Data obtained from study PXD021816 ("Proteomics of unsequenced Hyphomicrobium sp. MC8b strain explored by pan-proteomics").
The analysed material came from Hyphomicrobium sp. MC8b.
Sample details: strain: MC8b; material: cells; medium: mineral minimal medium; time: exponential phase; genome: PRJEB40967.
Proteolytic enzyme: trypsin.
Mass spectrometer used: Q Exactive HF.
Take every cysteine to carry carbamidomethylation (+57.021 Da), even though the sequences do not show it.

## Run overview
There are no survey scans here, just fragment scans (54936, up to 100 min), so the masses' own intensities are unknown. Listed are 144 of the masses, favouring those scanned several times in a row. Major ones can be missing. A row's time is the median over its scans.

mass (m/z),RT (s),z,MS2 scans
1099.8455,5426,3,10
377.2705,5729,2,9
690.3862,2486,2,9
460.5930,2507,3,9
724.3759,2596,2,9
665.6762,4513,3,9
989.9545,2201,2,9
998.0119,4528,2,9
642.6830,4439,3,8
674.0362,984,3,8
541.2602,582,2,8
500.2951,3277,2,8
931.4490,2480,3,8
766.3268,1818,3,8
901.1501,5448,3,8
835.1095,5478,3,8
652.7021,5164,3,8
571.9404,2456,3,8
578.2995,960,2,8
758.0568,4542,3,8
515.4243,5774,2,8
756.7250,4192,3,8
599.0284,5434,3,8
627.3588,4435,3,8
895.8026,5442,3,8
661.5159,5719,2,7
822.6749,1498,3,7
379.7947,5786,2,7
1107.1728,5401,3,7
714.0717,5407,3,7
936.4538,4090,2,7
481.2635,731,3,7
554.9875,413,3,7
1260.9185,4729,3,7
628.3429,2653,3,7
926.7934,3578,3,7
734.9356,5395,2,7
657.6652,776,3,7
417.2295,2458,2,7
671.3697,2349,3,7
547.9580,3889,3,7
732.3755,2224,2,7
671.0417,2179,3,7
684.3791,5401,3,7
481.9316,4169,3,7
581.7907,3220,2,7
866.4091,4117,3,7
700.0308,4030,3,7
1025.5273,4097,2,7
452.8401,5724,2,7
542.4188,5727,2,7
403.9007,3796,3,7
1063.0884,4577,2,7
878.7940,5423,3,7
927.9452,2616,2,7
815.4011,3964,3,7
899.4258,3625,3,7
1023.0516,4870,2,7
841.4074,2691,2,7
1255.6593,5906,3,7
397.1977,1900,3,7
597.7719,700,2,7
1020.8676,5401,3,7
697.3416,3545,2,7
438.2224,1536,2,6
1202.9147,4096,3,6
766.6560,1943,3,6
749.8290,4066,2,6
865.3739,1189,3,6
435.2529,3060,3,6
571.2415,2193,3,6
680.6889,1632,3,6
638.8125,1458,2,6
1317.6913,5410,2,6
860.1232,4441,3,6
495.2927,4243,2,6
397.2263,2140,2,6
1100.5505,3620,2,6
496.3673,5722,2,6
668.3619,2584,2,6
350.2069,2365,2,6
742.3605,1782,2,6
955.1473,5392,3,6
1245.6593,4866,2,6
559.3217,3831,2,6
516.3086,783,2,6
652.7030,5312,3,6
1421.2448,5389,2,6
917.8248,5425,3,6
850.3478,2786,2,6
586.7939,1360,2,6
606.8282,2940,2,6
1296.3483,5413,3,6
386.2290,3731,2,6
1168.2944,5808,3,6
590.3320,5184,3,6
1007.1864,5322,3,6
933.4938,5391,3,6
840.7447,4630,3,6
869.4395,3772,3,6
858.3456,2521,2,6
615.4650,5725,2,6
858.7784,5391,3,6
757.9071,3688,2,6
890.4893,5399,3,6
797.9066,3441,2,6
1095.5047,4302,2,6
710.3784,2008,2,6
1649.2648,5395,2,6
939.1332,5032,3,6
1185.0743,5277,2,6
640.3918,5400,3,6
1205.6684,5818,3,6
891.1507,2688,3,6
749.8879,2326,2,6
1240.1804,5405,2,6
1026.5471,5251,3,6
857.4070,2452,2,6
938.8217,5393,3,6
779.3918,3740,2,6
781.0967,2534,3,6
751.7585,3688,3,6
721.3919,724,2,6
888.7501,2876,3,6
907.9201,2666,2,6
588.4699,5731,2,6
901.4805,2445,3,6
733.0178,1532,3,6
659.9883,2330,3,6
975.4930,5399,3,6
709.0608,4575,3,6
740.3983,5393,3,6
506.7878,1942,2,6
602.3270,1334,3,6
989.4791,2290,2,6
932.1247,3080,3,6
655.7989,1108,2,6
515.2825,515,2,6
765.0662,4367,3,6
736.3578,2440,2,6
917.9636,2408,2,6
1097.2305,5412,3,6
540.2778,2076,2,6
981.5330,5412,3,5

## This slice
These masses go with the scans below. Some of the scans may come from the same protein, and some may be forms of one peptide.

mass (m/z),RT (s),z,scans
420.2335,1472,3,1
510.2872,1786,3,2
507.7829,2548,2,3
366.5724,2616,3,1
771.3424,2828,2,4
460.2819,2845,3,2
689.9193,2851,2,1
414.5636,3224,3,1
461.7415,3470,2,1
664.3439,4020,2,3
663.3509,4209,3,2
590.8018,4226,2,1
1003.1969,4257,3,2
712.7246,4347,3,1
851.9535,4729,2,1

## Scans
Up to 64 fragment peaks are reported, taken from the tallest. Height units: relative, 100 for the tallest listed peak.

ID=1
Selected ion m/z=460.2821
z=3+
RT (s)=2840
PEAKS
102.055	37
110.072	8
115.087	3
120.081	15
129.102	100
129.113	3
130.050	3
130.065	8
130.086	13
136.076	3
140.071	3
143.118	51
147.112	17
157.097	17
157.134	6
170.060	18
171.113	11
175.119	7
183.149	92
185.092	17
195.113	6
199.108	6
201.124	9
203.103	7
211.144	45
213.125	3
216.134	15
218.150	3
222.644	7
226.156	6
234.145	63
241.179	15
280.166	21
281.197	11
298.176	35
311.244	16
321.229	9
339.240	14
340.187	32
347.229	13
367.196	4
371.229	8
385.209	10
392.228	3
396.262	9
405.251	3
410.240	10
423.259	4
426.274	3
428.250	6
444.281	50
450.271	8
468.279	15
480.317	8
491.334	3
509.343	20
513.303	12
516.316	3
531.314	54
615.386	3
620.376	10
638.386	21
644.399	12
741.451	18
Assignments: y1 (147.112), y2 (234.145), y3 (347.229), y4 (444.281), y4^2 (222.644), y5 (531.314), y6 (644.399), y7 (741.451), y7^2 (371.229), b2 (171.113), b4 (396.262), b5 (509.343), b6 (638.386), b9^2 (468.279), y1-18 (129.102), y1-17 (130.086), y2-18 (216.134), y4-18 (426.274), y5-18 (513.303), b3-18 (281.197), b5-18 (491.334), b6-18 (620.376), a2 (143.118), internal SP-28 (157.097), internal PI-28 (183.149), internal SP (185.092), internal IS (201.124), internal PI (211.144), internal KP (226.156), internal PIS-18 (280.166), internal PIS (298.176), internal LKP (339.240), internal PIE (340.187), internal SPLS (385.209), imm. E (102.055)
Best hit: GLKPIEPISPLSK
Assignment confidence: confident
From: Predicted 5' DNA nuclease, flap endonuclease-1-like, helix-3-turn-helix (H3TH) domain (SAMN04488557_1036, A0A1I7N1R6, Hyphomicrobium facile)

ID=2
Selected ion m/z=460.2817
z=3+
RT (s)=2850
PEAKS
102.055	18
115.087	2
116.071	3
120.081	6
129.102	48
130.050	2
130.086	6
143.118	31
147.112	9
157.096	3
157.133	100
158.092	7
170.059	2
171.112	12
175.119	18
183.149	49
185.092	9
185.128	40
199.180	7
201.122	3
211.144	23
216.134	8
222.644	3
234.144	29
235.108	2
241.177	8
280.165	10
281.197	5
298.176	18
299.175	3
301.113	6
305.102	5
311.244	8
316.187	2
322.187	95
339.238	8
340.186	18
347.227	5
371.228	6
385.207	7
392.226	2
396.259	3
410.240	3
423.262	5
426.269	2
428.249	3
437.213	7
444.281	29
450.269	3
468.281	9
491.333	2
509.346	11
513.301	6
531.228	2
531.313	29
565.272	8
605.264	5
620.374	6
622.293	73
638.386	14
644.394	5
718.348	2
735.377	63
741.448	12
Same precursor as scan 1 and at about the same time. The peaks in common include scan 1's y2, y3, y4, y4^2, y5, y6, y7 and y7^2.
Assignments: y1 (147.112), y2 (234.144), y3 (347.227), y4 (444.281), y4^2 (222.644), y5 (531.313), y6 (644.394), y7 (741.448), y7^2 (371.228), b2 (171.112), b4 (396.259), b5 (509.346), b6 (638.386), b9^2 (468.281), y1-18 (129.102), y1-17 (130.086), y2-18 (216.134), y4-18 (426.269), y5-18 (513.301), b3-18 (281.197), b5-18 (491.333), b6-18 (620.374), a2 (143.118), internal PIS-18 (280.165), internal PIS (298.176), internal LKP (339.238), internal PIE (340.186), internal SPLS (385.207), imm. E (102.055)
Best hit: GLKPIEPISPLSK
Assignment confidence: confident
From: Predicted 5' DNA nuclease, flap endonuclease-1-like, helix-3-turn-helix (H3TH) domain (SAMN04488557_1036, A0A1I7N1R6, Hyphomicrobium facile)

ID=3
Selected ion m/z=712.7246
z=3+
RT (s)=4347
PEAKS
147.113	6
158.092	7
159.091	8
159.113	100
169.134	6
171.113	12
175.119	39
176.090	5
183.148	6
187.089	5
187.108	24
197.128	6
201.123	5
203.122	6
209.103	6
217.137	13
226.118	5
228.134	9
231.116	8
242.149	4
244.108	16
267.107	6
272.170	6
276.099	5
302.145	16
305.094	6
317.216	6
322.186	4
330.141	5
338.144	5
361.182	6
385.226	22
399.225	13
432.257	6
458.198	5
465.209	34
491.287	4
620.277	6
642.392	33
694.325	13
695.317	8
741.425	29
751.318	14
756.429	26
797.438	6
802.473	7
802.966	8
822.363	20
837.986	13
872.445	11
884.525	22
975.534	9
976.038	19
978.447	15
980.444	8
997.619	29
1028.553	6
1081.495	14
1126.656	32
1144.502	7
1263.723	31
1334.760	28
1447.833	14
Assignments: y1 (175.119), y4 (432.257), y6 (642.392), y7 (756.429), y8 (884.525), y9 (997.619), y10 (1126.656), y11 (1263.723), y12 (1334.760), y13 (1447.833), y15^2 (802.473), y16^2 (837.986), y19^2 (975.534), b2 (187.108), y1-17 (158.092), a2 (159.113), internal GI (171.113), internal LS (201.123), internal AH (209.103), internal AGV (228.134), internal HE (267.107), internal SGM (276.099), internal LAH (322.186), internal AHE (338.144), y19^2 isotope (976.038)
Best hit: SVSGMAGVLAHEIKNPLSGIR
Assignment confidence: confident
From: histidine kinase (SAMN04488557_4018, A0A1I7NWE8, Hyphomicrobium facile)

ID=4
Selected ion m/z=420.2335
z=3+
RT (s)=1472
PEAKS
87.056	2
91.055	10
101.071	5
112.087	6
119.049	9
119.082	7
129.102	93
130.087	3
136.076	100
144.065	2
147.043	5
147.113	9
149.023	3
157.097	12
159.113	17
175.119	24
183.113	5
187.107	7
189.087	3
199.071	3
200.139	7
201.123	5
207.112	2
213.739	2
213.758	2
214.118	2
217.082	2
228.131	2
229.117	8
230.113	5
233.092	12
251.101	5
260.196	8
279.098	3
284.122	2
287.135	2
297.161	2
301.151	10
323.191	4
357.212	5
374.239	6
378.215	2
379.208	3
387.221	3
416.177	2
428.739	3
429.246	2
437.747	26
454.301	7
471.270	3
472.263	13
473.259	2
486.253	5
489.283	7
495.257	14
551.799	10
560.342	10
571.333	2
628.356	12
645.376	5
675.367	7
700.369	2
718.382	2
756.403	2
Assignments: y1 (175.119), y4 (489.283), y6 (645.376), y6^2 (323.191), y7^2 (387.221), y8^2 (437.747), y9^2 (495.257), y10^2 (551.799), b2 (157.097), b5 (486.253), y4-17 (472.263), y5-17 (571.333), y7-17 (756.403), y7-18^2 (378.215), y8-18^2 (428.739), a2 (129.102), internal VS-28 (159.113), internal VS (187.107), internal DT-28 (189.087), internal DT-18 (199.071), internal LD-28 (201.123), internal DT (217.082), internal LD (229.117), internal TQ (230.113), internal TQG (287.135), imm. Q (101.071), imm. R-17 (112.087)
Best hit: GVLDTQGVSARR
Assignment confidence: confident
From: Small ribosomal subunit protein uS12 (rpsL, A0A1I7NCY6, Hyphomicrobium facile)

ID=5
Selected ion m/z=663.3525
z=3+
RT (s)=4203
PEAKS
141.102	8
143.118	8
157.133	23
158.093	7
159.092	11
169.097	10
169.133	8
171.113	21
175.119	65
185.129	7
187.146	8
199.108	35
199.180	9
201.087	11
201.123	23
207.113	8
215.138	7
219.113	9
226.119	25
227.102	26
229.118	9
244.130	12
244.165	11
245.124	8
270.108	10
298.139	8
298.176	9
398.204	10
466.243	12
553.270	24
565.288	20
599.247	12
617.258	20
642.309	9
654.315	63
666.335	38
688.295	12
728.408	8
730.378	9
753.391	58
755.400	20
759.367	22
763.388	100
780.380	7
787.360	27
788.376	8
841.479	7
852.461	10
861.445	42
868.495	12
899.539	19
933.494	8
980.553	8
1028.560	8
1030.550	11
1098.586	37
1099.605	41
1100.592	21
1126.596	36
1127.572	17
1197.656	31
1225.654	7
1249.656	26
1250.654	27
Assignments: y1 (175.119), y4 (565.288), y5 (666.335), y6 (763.388), y8 (933.494), y9 (1030.550), b2 (229.118), b7 (861.445), b10 (1126.596), b11 (1225.654), y1-17 (158.093), a2 (201.123), a10 (1098.586), a11 (1197.656), internal VPT (298.176), imm. W (159.092)
Best hit: VEYVRAE(+14.02)PPAVPTGFWR
Assignment confidence: tentative
Runners-up: VEYVR(+14.02)AEPPAVPTGFWR (tentative)
The fragments leave the site open.
From: Isoquinoline 1-oxidoreductase, beta subunit (SAMN04488557_1031, A0A1I7N1L7, Hyphomicrobium facile)

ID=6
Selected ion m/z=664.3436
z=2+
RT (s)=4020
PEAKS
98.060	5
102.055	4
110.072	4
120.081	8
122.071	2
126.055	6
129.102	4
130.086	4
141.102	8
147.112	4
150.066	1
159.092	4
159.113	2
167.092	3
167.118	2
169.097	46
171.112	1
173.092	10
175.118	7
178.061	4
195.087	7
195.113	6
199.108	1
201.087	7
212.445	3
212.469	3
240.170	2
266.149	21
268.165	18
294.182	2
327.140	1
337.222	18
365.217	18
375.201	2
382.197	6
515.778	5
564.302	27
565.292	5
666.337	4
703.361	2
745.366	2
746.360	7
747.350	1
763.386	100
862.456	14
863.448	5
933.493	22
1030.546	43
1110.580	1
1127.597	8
Assignments: y1 (175.118), y5 (666.337), y6^2 (382.197), y7 (862.456), y8 (933.493), y9 (1030.546), y9^2 (515.778), y10 (1127.597), y10^2 (564.302), b2 (201.087), b6 (565.292), y6-17 (746.360), y10-17 (1110.580), a2 (173.092), internal PA-28 (141.102), internal PP-28 (167.118), internal PA (169.097), internal AV (171.112), internal PP (195.113), internal PT (199.108), internal PPA (266.149), internal PAV (268.165), internal PPAV (365.217), imm. E (102.055), imm. F (120.081), imm. W (159.092)
Best hit: AEPPAVPTGFWR
Assignment confidence: confident
From: Isoquinoline 1-oxidoreductase, beta subunit (SAMN04488557_1031, A0A1I7N1L7, Hyphomicrobium facile)

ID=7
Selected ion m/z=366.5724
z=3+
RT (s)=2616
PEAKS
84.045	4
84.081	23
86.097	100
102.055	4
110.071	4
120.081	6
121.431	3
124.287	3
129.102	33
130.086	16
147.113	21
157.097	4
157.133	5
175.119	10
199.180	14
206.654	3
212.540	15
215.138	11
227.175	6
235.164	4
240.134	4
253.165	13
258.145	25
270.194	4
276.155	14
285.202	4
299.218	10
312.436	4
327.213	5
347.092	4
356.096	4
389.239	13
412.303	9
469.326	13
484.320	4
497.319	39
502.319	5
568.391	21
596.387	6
Assignments: y1 (147.113), y2 (276.155), y3 (389.239), y4 (502.319), b2 (270.194), b3 (327.213), b5 (497.319), b6 (596.387), y1-18 (129.102), y1-17 (130.086), y2-18 (258.145), b2-17 (253.165), a3 (299.218), a5 (469.326), a6 (568.391), internal GV (157.097), internal LI-28 (199.180), internal LI (227.175), imm. E-18 (84.045), imm. K-17 (84.081), imm. L/I (86.097), imm. E (102.055)
Best hit: IRGIGVLIEK
Assignment confidence: confident
From: Predicted 5' DNA nuclease, flap endonuclease-1-like, helix-3-turn-helix (H3TH) domain (SAMN04488557_1036, A0A1I7N1R6, Hyphomicrobium facile)

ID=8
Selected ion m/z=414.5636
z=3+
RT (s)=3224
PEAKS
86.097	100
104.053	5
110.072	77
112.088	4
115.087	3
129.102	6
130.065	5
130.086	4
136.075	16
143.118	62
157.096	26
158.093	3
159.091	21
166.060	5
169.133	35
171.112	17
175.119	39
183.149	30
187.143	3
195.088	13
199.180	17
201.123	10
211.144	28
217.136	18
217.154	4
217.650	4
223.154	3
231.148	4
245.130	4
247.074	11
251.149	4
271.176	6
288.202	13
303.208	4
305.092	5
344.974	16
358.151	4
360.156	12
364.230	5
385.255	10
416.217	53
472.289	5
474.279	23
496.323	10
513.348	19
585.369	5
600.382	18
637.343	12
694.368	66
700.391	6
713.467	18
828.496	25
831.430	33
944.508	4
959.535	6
Assignments: nothing assigned
Best hit: no peptide assigned

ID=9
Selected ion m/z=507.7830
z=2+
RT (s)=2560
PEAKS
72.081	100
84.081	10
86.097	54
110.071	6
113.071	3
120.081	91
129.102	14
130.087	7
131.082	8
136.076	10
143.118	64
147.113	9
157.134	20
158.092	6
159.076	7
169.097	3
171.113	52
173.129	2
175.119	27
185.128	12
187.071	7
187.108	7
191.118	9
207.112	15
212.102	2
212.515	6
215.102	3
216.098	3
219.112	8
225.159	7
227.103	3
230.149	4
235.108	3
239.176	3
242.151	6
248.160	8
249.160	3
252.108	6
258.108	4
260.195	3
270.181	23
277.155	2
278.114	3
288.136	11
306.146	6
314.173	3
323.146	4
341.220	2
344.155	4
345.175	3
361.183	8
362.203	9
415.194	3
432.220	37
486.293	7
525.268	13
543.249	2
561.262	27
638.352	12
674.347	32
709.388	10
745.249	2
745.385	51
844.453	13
Assignments: y1 (175.119), y3 (361.183), y4 (432.220), y5 (561.262), y6 (674.347), y7 (745.385), y8 (844.453), b2 (171.113), b3 (270.181), b4 (341.220), y1-17 (158.092), y3-17 (344.155), y4-17 (415.194), y5-18 (543.249), a2 (143.118), internal AL-28 (157.134), internal AL (185.128), internal GE (187.071), internal EAG (258.108), internal ALE (314.173), imm. V (72.081), imm. L/I (86.097)
Best hit: GLVALEAGER
Assignment confidence: confident
From: Oxygen sensor histidine kinase NreB (SAMN04488557_2191, A0A1I7NH79, Hyphomicrobium facile)
Apparently also in the isolation window: ASFALYNTK (2+), giving y1 (147.113), b2 (159.076), y2 (248.160), b3 (306.146), y3 (362.203), y4 (525.268), y5 (638.352), y6 (709.388)

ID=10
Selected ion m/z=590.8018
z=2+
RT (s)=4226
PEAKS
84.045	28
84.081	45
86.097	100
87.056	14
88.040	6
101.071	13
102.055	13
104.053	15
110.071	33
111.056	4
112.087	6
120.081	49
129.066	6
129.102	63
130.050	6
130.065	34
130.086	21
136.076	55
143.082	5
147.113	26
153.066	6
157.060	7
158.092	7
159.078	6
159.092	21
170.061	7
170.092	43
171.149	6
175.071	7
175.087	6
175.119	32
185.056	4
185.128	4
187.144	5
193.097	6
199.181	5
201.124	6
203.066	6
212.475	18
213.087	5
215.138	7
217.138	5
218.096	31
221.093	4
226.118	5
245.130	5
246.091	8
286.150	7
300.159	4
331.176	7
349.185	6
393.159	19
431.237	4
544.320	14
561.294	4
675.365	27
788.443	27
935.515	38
Assignments: y1 (175.119), y3 (431.237), y4 (544.320), y5 (675.365), y6 (788.443), y7 (935.515), b2 (246.091), b3 (393.159), y1-17 (158.092), y2-17 (286.150), a1 (87.056), a2 (218.096), internal LM-28 (217.138), internal LM (245.130), imm. Q-17 (84.045), imm. L/I (86.097), imm. Q (101.071), imm. M (104.053), imm. R-17 (112.087), imm. F (120.081)
Best hit: NMFLMLQQR
Assignment confidence: confident
From: histidine kinase (SAMN04488557_4018, A0A1I7NWE8, Hyphomicrobium facile)

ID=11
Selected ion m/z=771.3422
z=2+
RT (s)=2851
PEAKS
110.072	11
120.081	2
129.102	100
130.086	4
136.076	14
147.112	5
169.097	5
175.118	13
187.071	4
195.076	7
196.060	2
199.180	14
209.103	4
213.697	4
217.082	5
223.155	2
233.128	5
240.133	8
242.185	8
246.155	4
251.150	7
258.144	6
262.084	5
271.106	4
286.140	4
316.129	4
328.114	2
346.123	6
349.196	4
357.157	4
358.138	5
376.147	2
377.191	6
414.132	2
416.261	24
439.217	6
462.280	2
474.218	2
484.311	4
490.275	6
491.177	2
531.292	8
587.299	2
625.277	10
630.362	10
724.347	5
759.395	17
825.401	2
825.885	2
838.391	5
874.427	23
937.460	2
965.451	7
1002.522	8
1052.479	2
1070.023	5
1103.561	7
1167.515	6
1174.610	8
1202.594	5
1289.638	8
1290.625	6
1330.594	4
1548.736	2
Assignments: y1 (147.112), y3 (439.217), y5 (625.277), y6 (724.347), y7 (838.391), y8 (937.460), y9 (1052.479), y10 (1167.515), y11 (1330.594), y1-18 (129.102), y1-17 (130.086), y2-18 (258.144), b2-17 (195.076), b3-18 (357.157), b3-17 (358.138), imm. Y (136.076)
Best hit: NPYDDVNVGEYEK
Assignment confidence: confident

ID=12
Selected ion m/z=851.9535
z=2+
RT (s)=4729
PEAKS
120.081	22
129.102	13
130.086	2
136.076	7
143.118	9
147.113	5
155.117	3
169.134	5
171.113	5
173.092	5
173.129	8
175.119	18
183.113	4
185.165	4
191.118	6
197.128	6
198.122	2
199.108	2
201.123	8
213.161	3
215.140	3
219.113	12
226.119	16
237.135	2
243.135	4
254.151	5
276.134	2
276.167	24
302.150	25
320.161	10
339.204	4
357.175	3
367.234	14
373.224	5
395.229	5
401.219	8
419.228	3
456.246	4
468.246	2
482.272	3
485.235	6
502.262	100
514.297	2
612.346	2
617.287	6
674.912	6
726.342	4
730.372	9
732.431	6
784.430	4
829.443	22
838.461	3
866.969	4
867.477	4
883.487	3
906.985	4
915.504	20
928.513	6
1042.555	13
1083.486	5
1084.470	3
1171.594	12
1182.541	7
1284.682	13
Assignments: nothing assigned
Best hit: unassigned

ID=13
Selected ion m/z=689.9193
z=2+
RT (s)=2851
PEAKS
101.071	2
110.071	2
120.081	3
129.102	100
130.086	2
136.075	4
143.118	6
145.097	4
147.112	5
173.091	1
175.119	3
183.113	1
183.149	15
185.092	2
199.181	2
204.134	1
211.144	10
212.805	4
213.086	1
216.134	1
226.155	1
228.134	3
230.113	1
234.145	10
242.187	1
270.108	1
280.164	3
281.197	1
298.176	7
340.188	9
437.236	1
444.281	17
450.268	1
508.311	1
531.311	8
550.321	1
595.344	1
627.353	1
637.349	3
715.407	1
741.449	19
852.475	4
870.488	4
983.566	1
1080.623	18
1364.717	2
The same neutral mass as scan 1, in a different charge state and at about the same time. Shared peaks include that scan's y1, y2, y4, y5 and y7.
Assignments: y1 (147.112), y2 (234.145), y4 (444.281), y5 (531.311), y7 (741.449), y8 (870.488), y9 (983.566), y10 (1080.623), y1-18 (129.102), y1-17 (130.086), y2-18 (216.134), y8-18 (852.475), b3-18 (281.197), a2 (143.118), internal PIS-18 (280.164), internal PIS (298.176), internal PIE (340.188), internal PIEP (437.236), internal PISPL (508.311), internal PIEPI (550.321), internal PISPLS (595.344), internal PIEPIS (637.349)
Best hit: GLKPIEPISPLSK
Assignment confidence: confident
From: Predicted 5' DNA nuclease, flap endonuclease-1-like, helix-3-turn-helix (H3TH) domain (SAMN04488557_1036, A0A1I7N1R6, Hyphomicrobium facile)

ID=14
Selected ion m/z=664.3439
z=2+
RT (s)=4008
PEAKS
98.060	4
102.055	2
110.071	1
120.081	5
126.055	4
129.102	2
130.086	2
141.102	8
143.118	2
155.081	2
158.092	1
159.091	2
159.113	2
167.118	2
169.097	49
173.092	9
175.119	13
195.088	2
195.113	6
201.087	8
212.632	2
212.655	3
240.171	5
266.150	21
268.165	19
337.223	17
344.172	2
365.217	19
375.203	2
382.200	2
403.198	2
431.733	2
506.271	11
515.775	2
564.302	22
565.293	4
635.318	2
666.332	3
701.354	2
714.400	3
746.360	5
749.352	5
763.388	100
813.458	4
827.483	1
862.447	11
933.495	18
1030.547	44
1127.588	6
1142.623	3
Same precursor as scan 6 and at about the same time. The peaks in common include scan 6's y5, y6^2, y7, y8, y9, y9^2, y10 and y10^2.
Assignments: y1 (175.119), y5 (666.332), y6^2 (382.200), y7 (862.447), y7^2 (431.733), y8 (933.495), y9 (1030.547), y9^2 (515.775), y10 (1127.588), y10^2 (564.302), b2 (201.087), b6 (565.293), b8 (763.388), y1-17 (158.092), y2-17 (344.172), y6-17 (746.360), a2 (173.092), internal PA-28 (141.102), internal PP-28 (167.118), internal PA (169.097), internal PP (195.113), internal PPA (266.150), internal PAV (268.165), internal PPAV (365.217), internal PTGF (403.198), imm. E (102.055), imm. F (120.081), imm. W (159.091)
Best hit: AEPPAVPTGFWR
Assignment confidence: confident
From: Isoquinoline 1-oxidoreductase, beta subunit (SAMN04488557_1031, A0A1I7N1L7, Hyphomicrobium facile)

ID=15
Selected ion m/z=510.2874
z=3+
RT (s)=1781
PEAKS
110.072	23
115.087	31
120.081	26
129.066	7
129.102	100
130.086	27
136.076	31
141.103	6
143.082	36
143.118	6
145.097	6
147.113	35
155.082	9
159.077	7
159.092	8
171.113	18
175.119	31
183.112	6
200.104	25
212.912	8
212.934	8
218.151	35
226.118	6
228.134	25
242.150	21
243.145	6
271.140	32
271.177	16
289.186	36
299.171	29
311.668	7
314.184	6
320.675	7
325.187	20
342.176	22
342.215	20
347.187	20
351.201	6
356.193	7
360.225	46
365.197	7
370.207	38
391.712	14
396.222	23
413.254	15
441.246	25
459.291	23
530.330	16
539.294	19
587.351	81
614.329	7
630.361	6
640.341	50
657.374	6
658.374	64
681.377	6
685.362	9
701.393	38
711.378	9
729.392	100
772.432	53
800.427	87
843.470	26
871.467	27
Assignments: y1 (147.113), y2 (218.151), y3 (289.186), y3^2 (145.097), y4 (360.225), y5 (459.291), y6 (530.330), y7 (587.351), b7 (729.392), b7^2 (365.197), b8 (800.427), b9 (871.467), y1-18 (129.102), y1-17 (130.086), y3-18 (271.177), y4-18 (342.215), b5-18 (539.294), b6-18 (640.341), b6-18^2 (320.675), b7-18 (711.378), b7-18^2 (356.193), b8-18^2 (391.712), a7 (701.393), a8 (772.432), a9 (843.470), internal AA-28 (115.087), internal AG (129.066), internal AA (143.082), internal AV-28 (143.118), internal AV (171.113), internal AAG (200.104), internal GAV (228.134), internal AVA (242.150), internal AAAG (271.140), internal AGAV (299.171)
Best hit: LRDATTAAAAGAVAAAK
Assignment confidence: confident
From: Predicted 5' DNA nuclease, flap endonuclease-1-like, helix-3-turn-helix (H3TH) domain (SAMN04488557_1036, A0A1I7N1R6, Hyphomicrobium facile)

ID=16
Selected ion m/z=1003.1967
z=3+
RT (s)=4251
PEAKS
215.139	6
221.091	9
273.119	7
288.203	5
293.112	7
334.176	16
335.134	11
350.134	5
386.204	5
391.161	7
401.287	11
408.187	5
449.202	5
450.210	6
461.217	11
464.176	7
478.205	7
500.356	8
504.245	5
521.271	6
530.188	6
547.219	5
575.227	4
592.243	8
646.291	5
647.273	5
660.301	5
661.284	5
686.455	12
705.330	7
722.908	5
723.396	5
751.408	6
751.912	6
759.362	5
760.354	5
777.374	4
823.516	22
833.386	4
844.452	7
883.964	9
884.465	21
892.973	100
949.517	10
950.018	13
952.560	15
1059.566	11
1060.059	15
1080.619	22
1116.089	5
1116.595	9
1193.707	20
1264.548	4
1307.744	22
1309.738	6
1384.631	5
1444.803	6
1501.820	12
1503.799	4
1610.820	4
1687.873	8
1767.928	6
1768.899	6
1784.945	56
Assignments: y2 (288.203), y3 (401.287), y4 (500.356), y6 (686.455), y7 (823.516), y8 (952.560), y9 (1080.619), y10 (1193.707), y11 (1307.744), y12 (1444.803), y12^2 (722.908), y13 (1501.820), y13^2 (751.408), y15 (1687.873), y15^2 (844.452), y16 (1784.945), y16^2 (892.973), y17^2 (949.517), y19^2 (1059.566), y20^2 (1116.089), b2 (215.139), b4 (386.204), b7 (777.374), y16-17 (1767.928), y16-18^2 (883.964), y16-17^2 (884.465), b6-18 (660.301), b6-17 (661.284), b7-18 (759.362), b7-17 (760.354), internal GY (221.091), internal TNG (273.119), internal YE (293.112), internal IGY (334.176), internal NGY (335.134), internal GYE (350.134), internal GYEV (449.202), internal NGYE (464.176), internal PGEGH (478.205), y13^2 isotope (751.912), y17^2 isotope (950.018), y19^2 isotope (1060.059), y20^2 isotope (1116.595)
Best hit: LTNGYEVIGYIPGEGHNLQEHSVVLIR
Assignment confidence: confident
From: Small ribosomal subunit protein uS12 (rpsL, A0A1I7NCY6, Hyphomicrobium facile)

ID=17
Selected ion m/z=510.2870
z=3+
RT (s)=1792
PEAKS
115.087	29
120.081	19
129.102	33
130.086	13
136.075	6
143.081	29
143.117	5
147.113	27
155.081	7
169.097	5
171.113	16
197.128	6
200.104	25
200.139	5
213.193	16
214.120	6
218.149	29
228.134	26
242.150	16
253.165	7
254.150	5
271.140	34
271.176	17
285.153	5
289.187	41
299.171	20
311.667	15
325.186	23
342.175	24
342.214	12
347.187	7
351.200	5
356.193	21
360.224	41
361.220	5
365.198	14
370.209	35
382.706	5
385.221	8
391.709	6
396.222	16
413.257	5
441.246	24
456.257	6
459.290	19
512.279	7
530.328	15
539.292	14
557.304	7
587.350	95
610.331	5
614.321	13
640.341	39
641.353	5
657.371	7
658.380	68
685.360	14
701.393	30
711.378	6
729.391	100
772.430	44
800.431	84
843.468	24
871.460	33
The same precursor as scan 15 and at about the same time. Shared peaks include that scan's b9, y1, y2, y3, y4, y5, y6 and y7.
Assignments: y1 (147.113), y2 (218.149), y3 (289.187), y4 (360.224), y5 (459.290), y6 (530.328), y7 (587.350), y8 (658.380), b3 (385.221), b4 (456.257), b5 (557.304), b7 (729.391), b7^2 (365.198), b8 (800.431), b9 (871.460), y1-18 (129.102), y1-17 (130.086), y2-18 (200.139), y3-18 (271.176), y4-18 (342.214), y8-17 (641.353), b2-17 (253.165), b5-18 (539.292), b6-18 (640.341), b7-18 (711.378), b7-18^2 (356.193), b8-18^2 (391.709), a7 (701.393), a8 (772.430), a9 (843.468), internal AA-28 (115.087), internal AA (143.081), internal AV-28 (143.117), internal AV (171.113), internal AAG (200.104), internal AAA (214.120), internal GAV (228.134), internal AVA (242.150), internal AAAG (271.140), internal AAAA (285.153), internal AGAV (299.171)
Best hit: LRDATTAAAAGAVAAAK
Assignment confidence: confident
From: Predicted 5' DNA nuclease, flap endonuclease-1-like, helix-3-turn-helix (H3TH) domain (SAMN04488557_1036, A0A1I7N1R6, Hyphomicrobium facile)

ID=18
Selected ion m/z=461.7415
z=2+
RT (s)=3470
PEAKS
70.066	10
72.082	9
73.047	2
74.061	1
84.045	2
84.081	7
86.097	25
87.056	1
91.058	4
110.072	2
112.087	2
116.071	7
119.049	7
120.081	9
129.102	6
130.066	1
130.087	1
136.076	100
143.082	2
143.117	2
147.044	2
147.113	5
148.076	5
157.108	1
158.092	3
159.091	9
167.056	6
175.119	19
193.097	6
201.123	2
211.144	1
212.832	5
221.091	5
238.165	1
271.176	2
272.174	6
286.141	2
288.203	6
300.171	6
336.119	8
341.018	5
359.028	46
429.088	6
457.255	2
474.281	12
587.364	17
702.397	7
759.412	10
Assignments: y1 (175.119), y2 (288.203), y3 (474.281), y4 (587.364), y5 (702.397), y6 (759.412), b2 (221.091), b3 (336.119), y1-18 (157.108), y1-17 (158.092), y2-17 (271.176), y3-17 (457.255), a2 (193.097), internal IW-28 (272.174), internal GDI (286.141), internal IW (300.171), imm. L/I (86.097), imm. R-17 (112.087), imm. Y (136.076), imm. W (159.091)
Best hit: YGDIWLR
Assignment confidence: confident
From: Agmatine deiminase (SAMN04488557_3333, A0A1I7NSZ7, Hyphomicrobium facile)

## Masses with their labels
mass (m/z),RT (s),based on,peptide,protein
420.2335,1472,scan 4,GVLDTQGVSARR,rpsL
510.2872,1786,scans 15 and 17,LRDATTAAAAGAVAAAK,"Predicted 5' DNA nuclease, flap endonuclease-1-like, helix-3-turn-helix (H3TH) domain (A0A1I7N1R6)"
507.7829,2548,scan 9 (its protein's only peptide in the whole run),GLVALEAGER,Oxygen sensor histidine kinase NreB (A0A1I7NH79) (rests on one peptide)
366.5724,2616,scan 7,IRGIGVLIEK,"Predicted 5' DNA nuclease, flap endonuclease-1-like, helix-3-turn-helix (H3TH) domain (A0A1I7N1R6)"
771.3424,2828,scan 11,NPYDDVNVGEYEK,-
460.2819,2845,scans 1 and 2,GLKPIEPISPLSK,"Predicted 5' DNA nuclease, flap endonuclease-1-like, helix-3-turn-helix (H3TH) domain (A0A1I7N1R6)"
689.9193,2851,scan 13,GLKPIEPISPLSK,"Predicted 5' DNA nuclease, flap endonuclease-1-like, helix-3-turn-helix (H3TH) domain (A0A1I7N1R6)"
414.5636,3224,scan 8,unknown,-
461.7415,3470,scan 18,YGDIWLR,Agmatine deiminase (A0A1I7NSZ7)
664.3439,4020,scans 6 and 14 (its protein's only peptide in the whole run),AEPPAVPTGFWR,"Isoquinoline 1-oxidoreductase, beta subunit (A0A1I7N1L7) (rests on one peptide)"
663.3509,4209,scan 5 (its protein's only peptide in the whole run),VEYVRAE(+14.02)PPAVPTGFWR (site uncertain),"Isoquinoline 1-oxidoreductase, beta subunit (A0A1I7N1L7) (rests on one peptide)"
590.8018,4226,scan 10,NMFLMLQQR,histidine kinase (A0A1I7NWE8)
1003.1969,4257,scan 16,LTNGYEVIGYIPGEGHNLQEHSVVLIR,rpsL
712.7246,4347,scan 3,SVSGMAGVLAHEIKNPLSGIR,histidine kinase (A0A1I7NWE8)
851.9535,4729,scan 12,unknown,-

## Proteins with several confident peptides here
- Scans 1, 2, 7, 13, 15 and 17: 3 peptides of Predicted 5' DNA nuclease, flap endonuclease-1-like, helix-3-turn-helix (H3TH) domain (SAMN04488557_1036, A0A1I7N1R6, Hyphomicrobium facile). These scans cover residues 190-206, 458-470 and 530-539 of its 608 residues.
- Scans 3 and 10: 2 peptides of histidine kinase (SAMN04488557_4018, A0A1I7NWE8, Hyphomicrobium facile). These scans cover residues 123-131 and 149-169 of its 388 residues.
- Scans 4 and 16: 2 peptides of Small ribosomal subunit protein uS12 (rpsL, A0A1I7NCY6, Hyphomicrobium facile). These scans cover residues 57-83 and 100-111 of its 123 residues.
- Scans 5, 6 and 14: 2 peptides of Isoquinoline 1-oxidoreductase, beta subunit (SAMN04488557_1031, A0A1I7N1L7, Hyphomicrobium facile). These scans cover residues 492-508 of its 717 residues.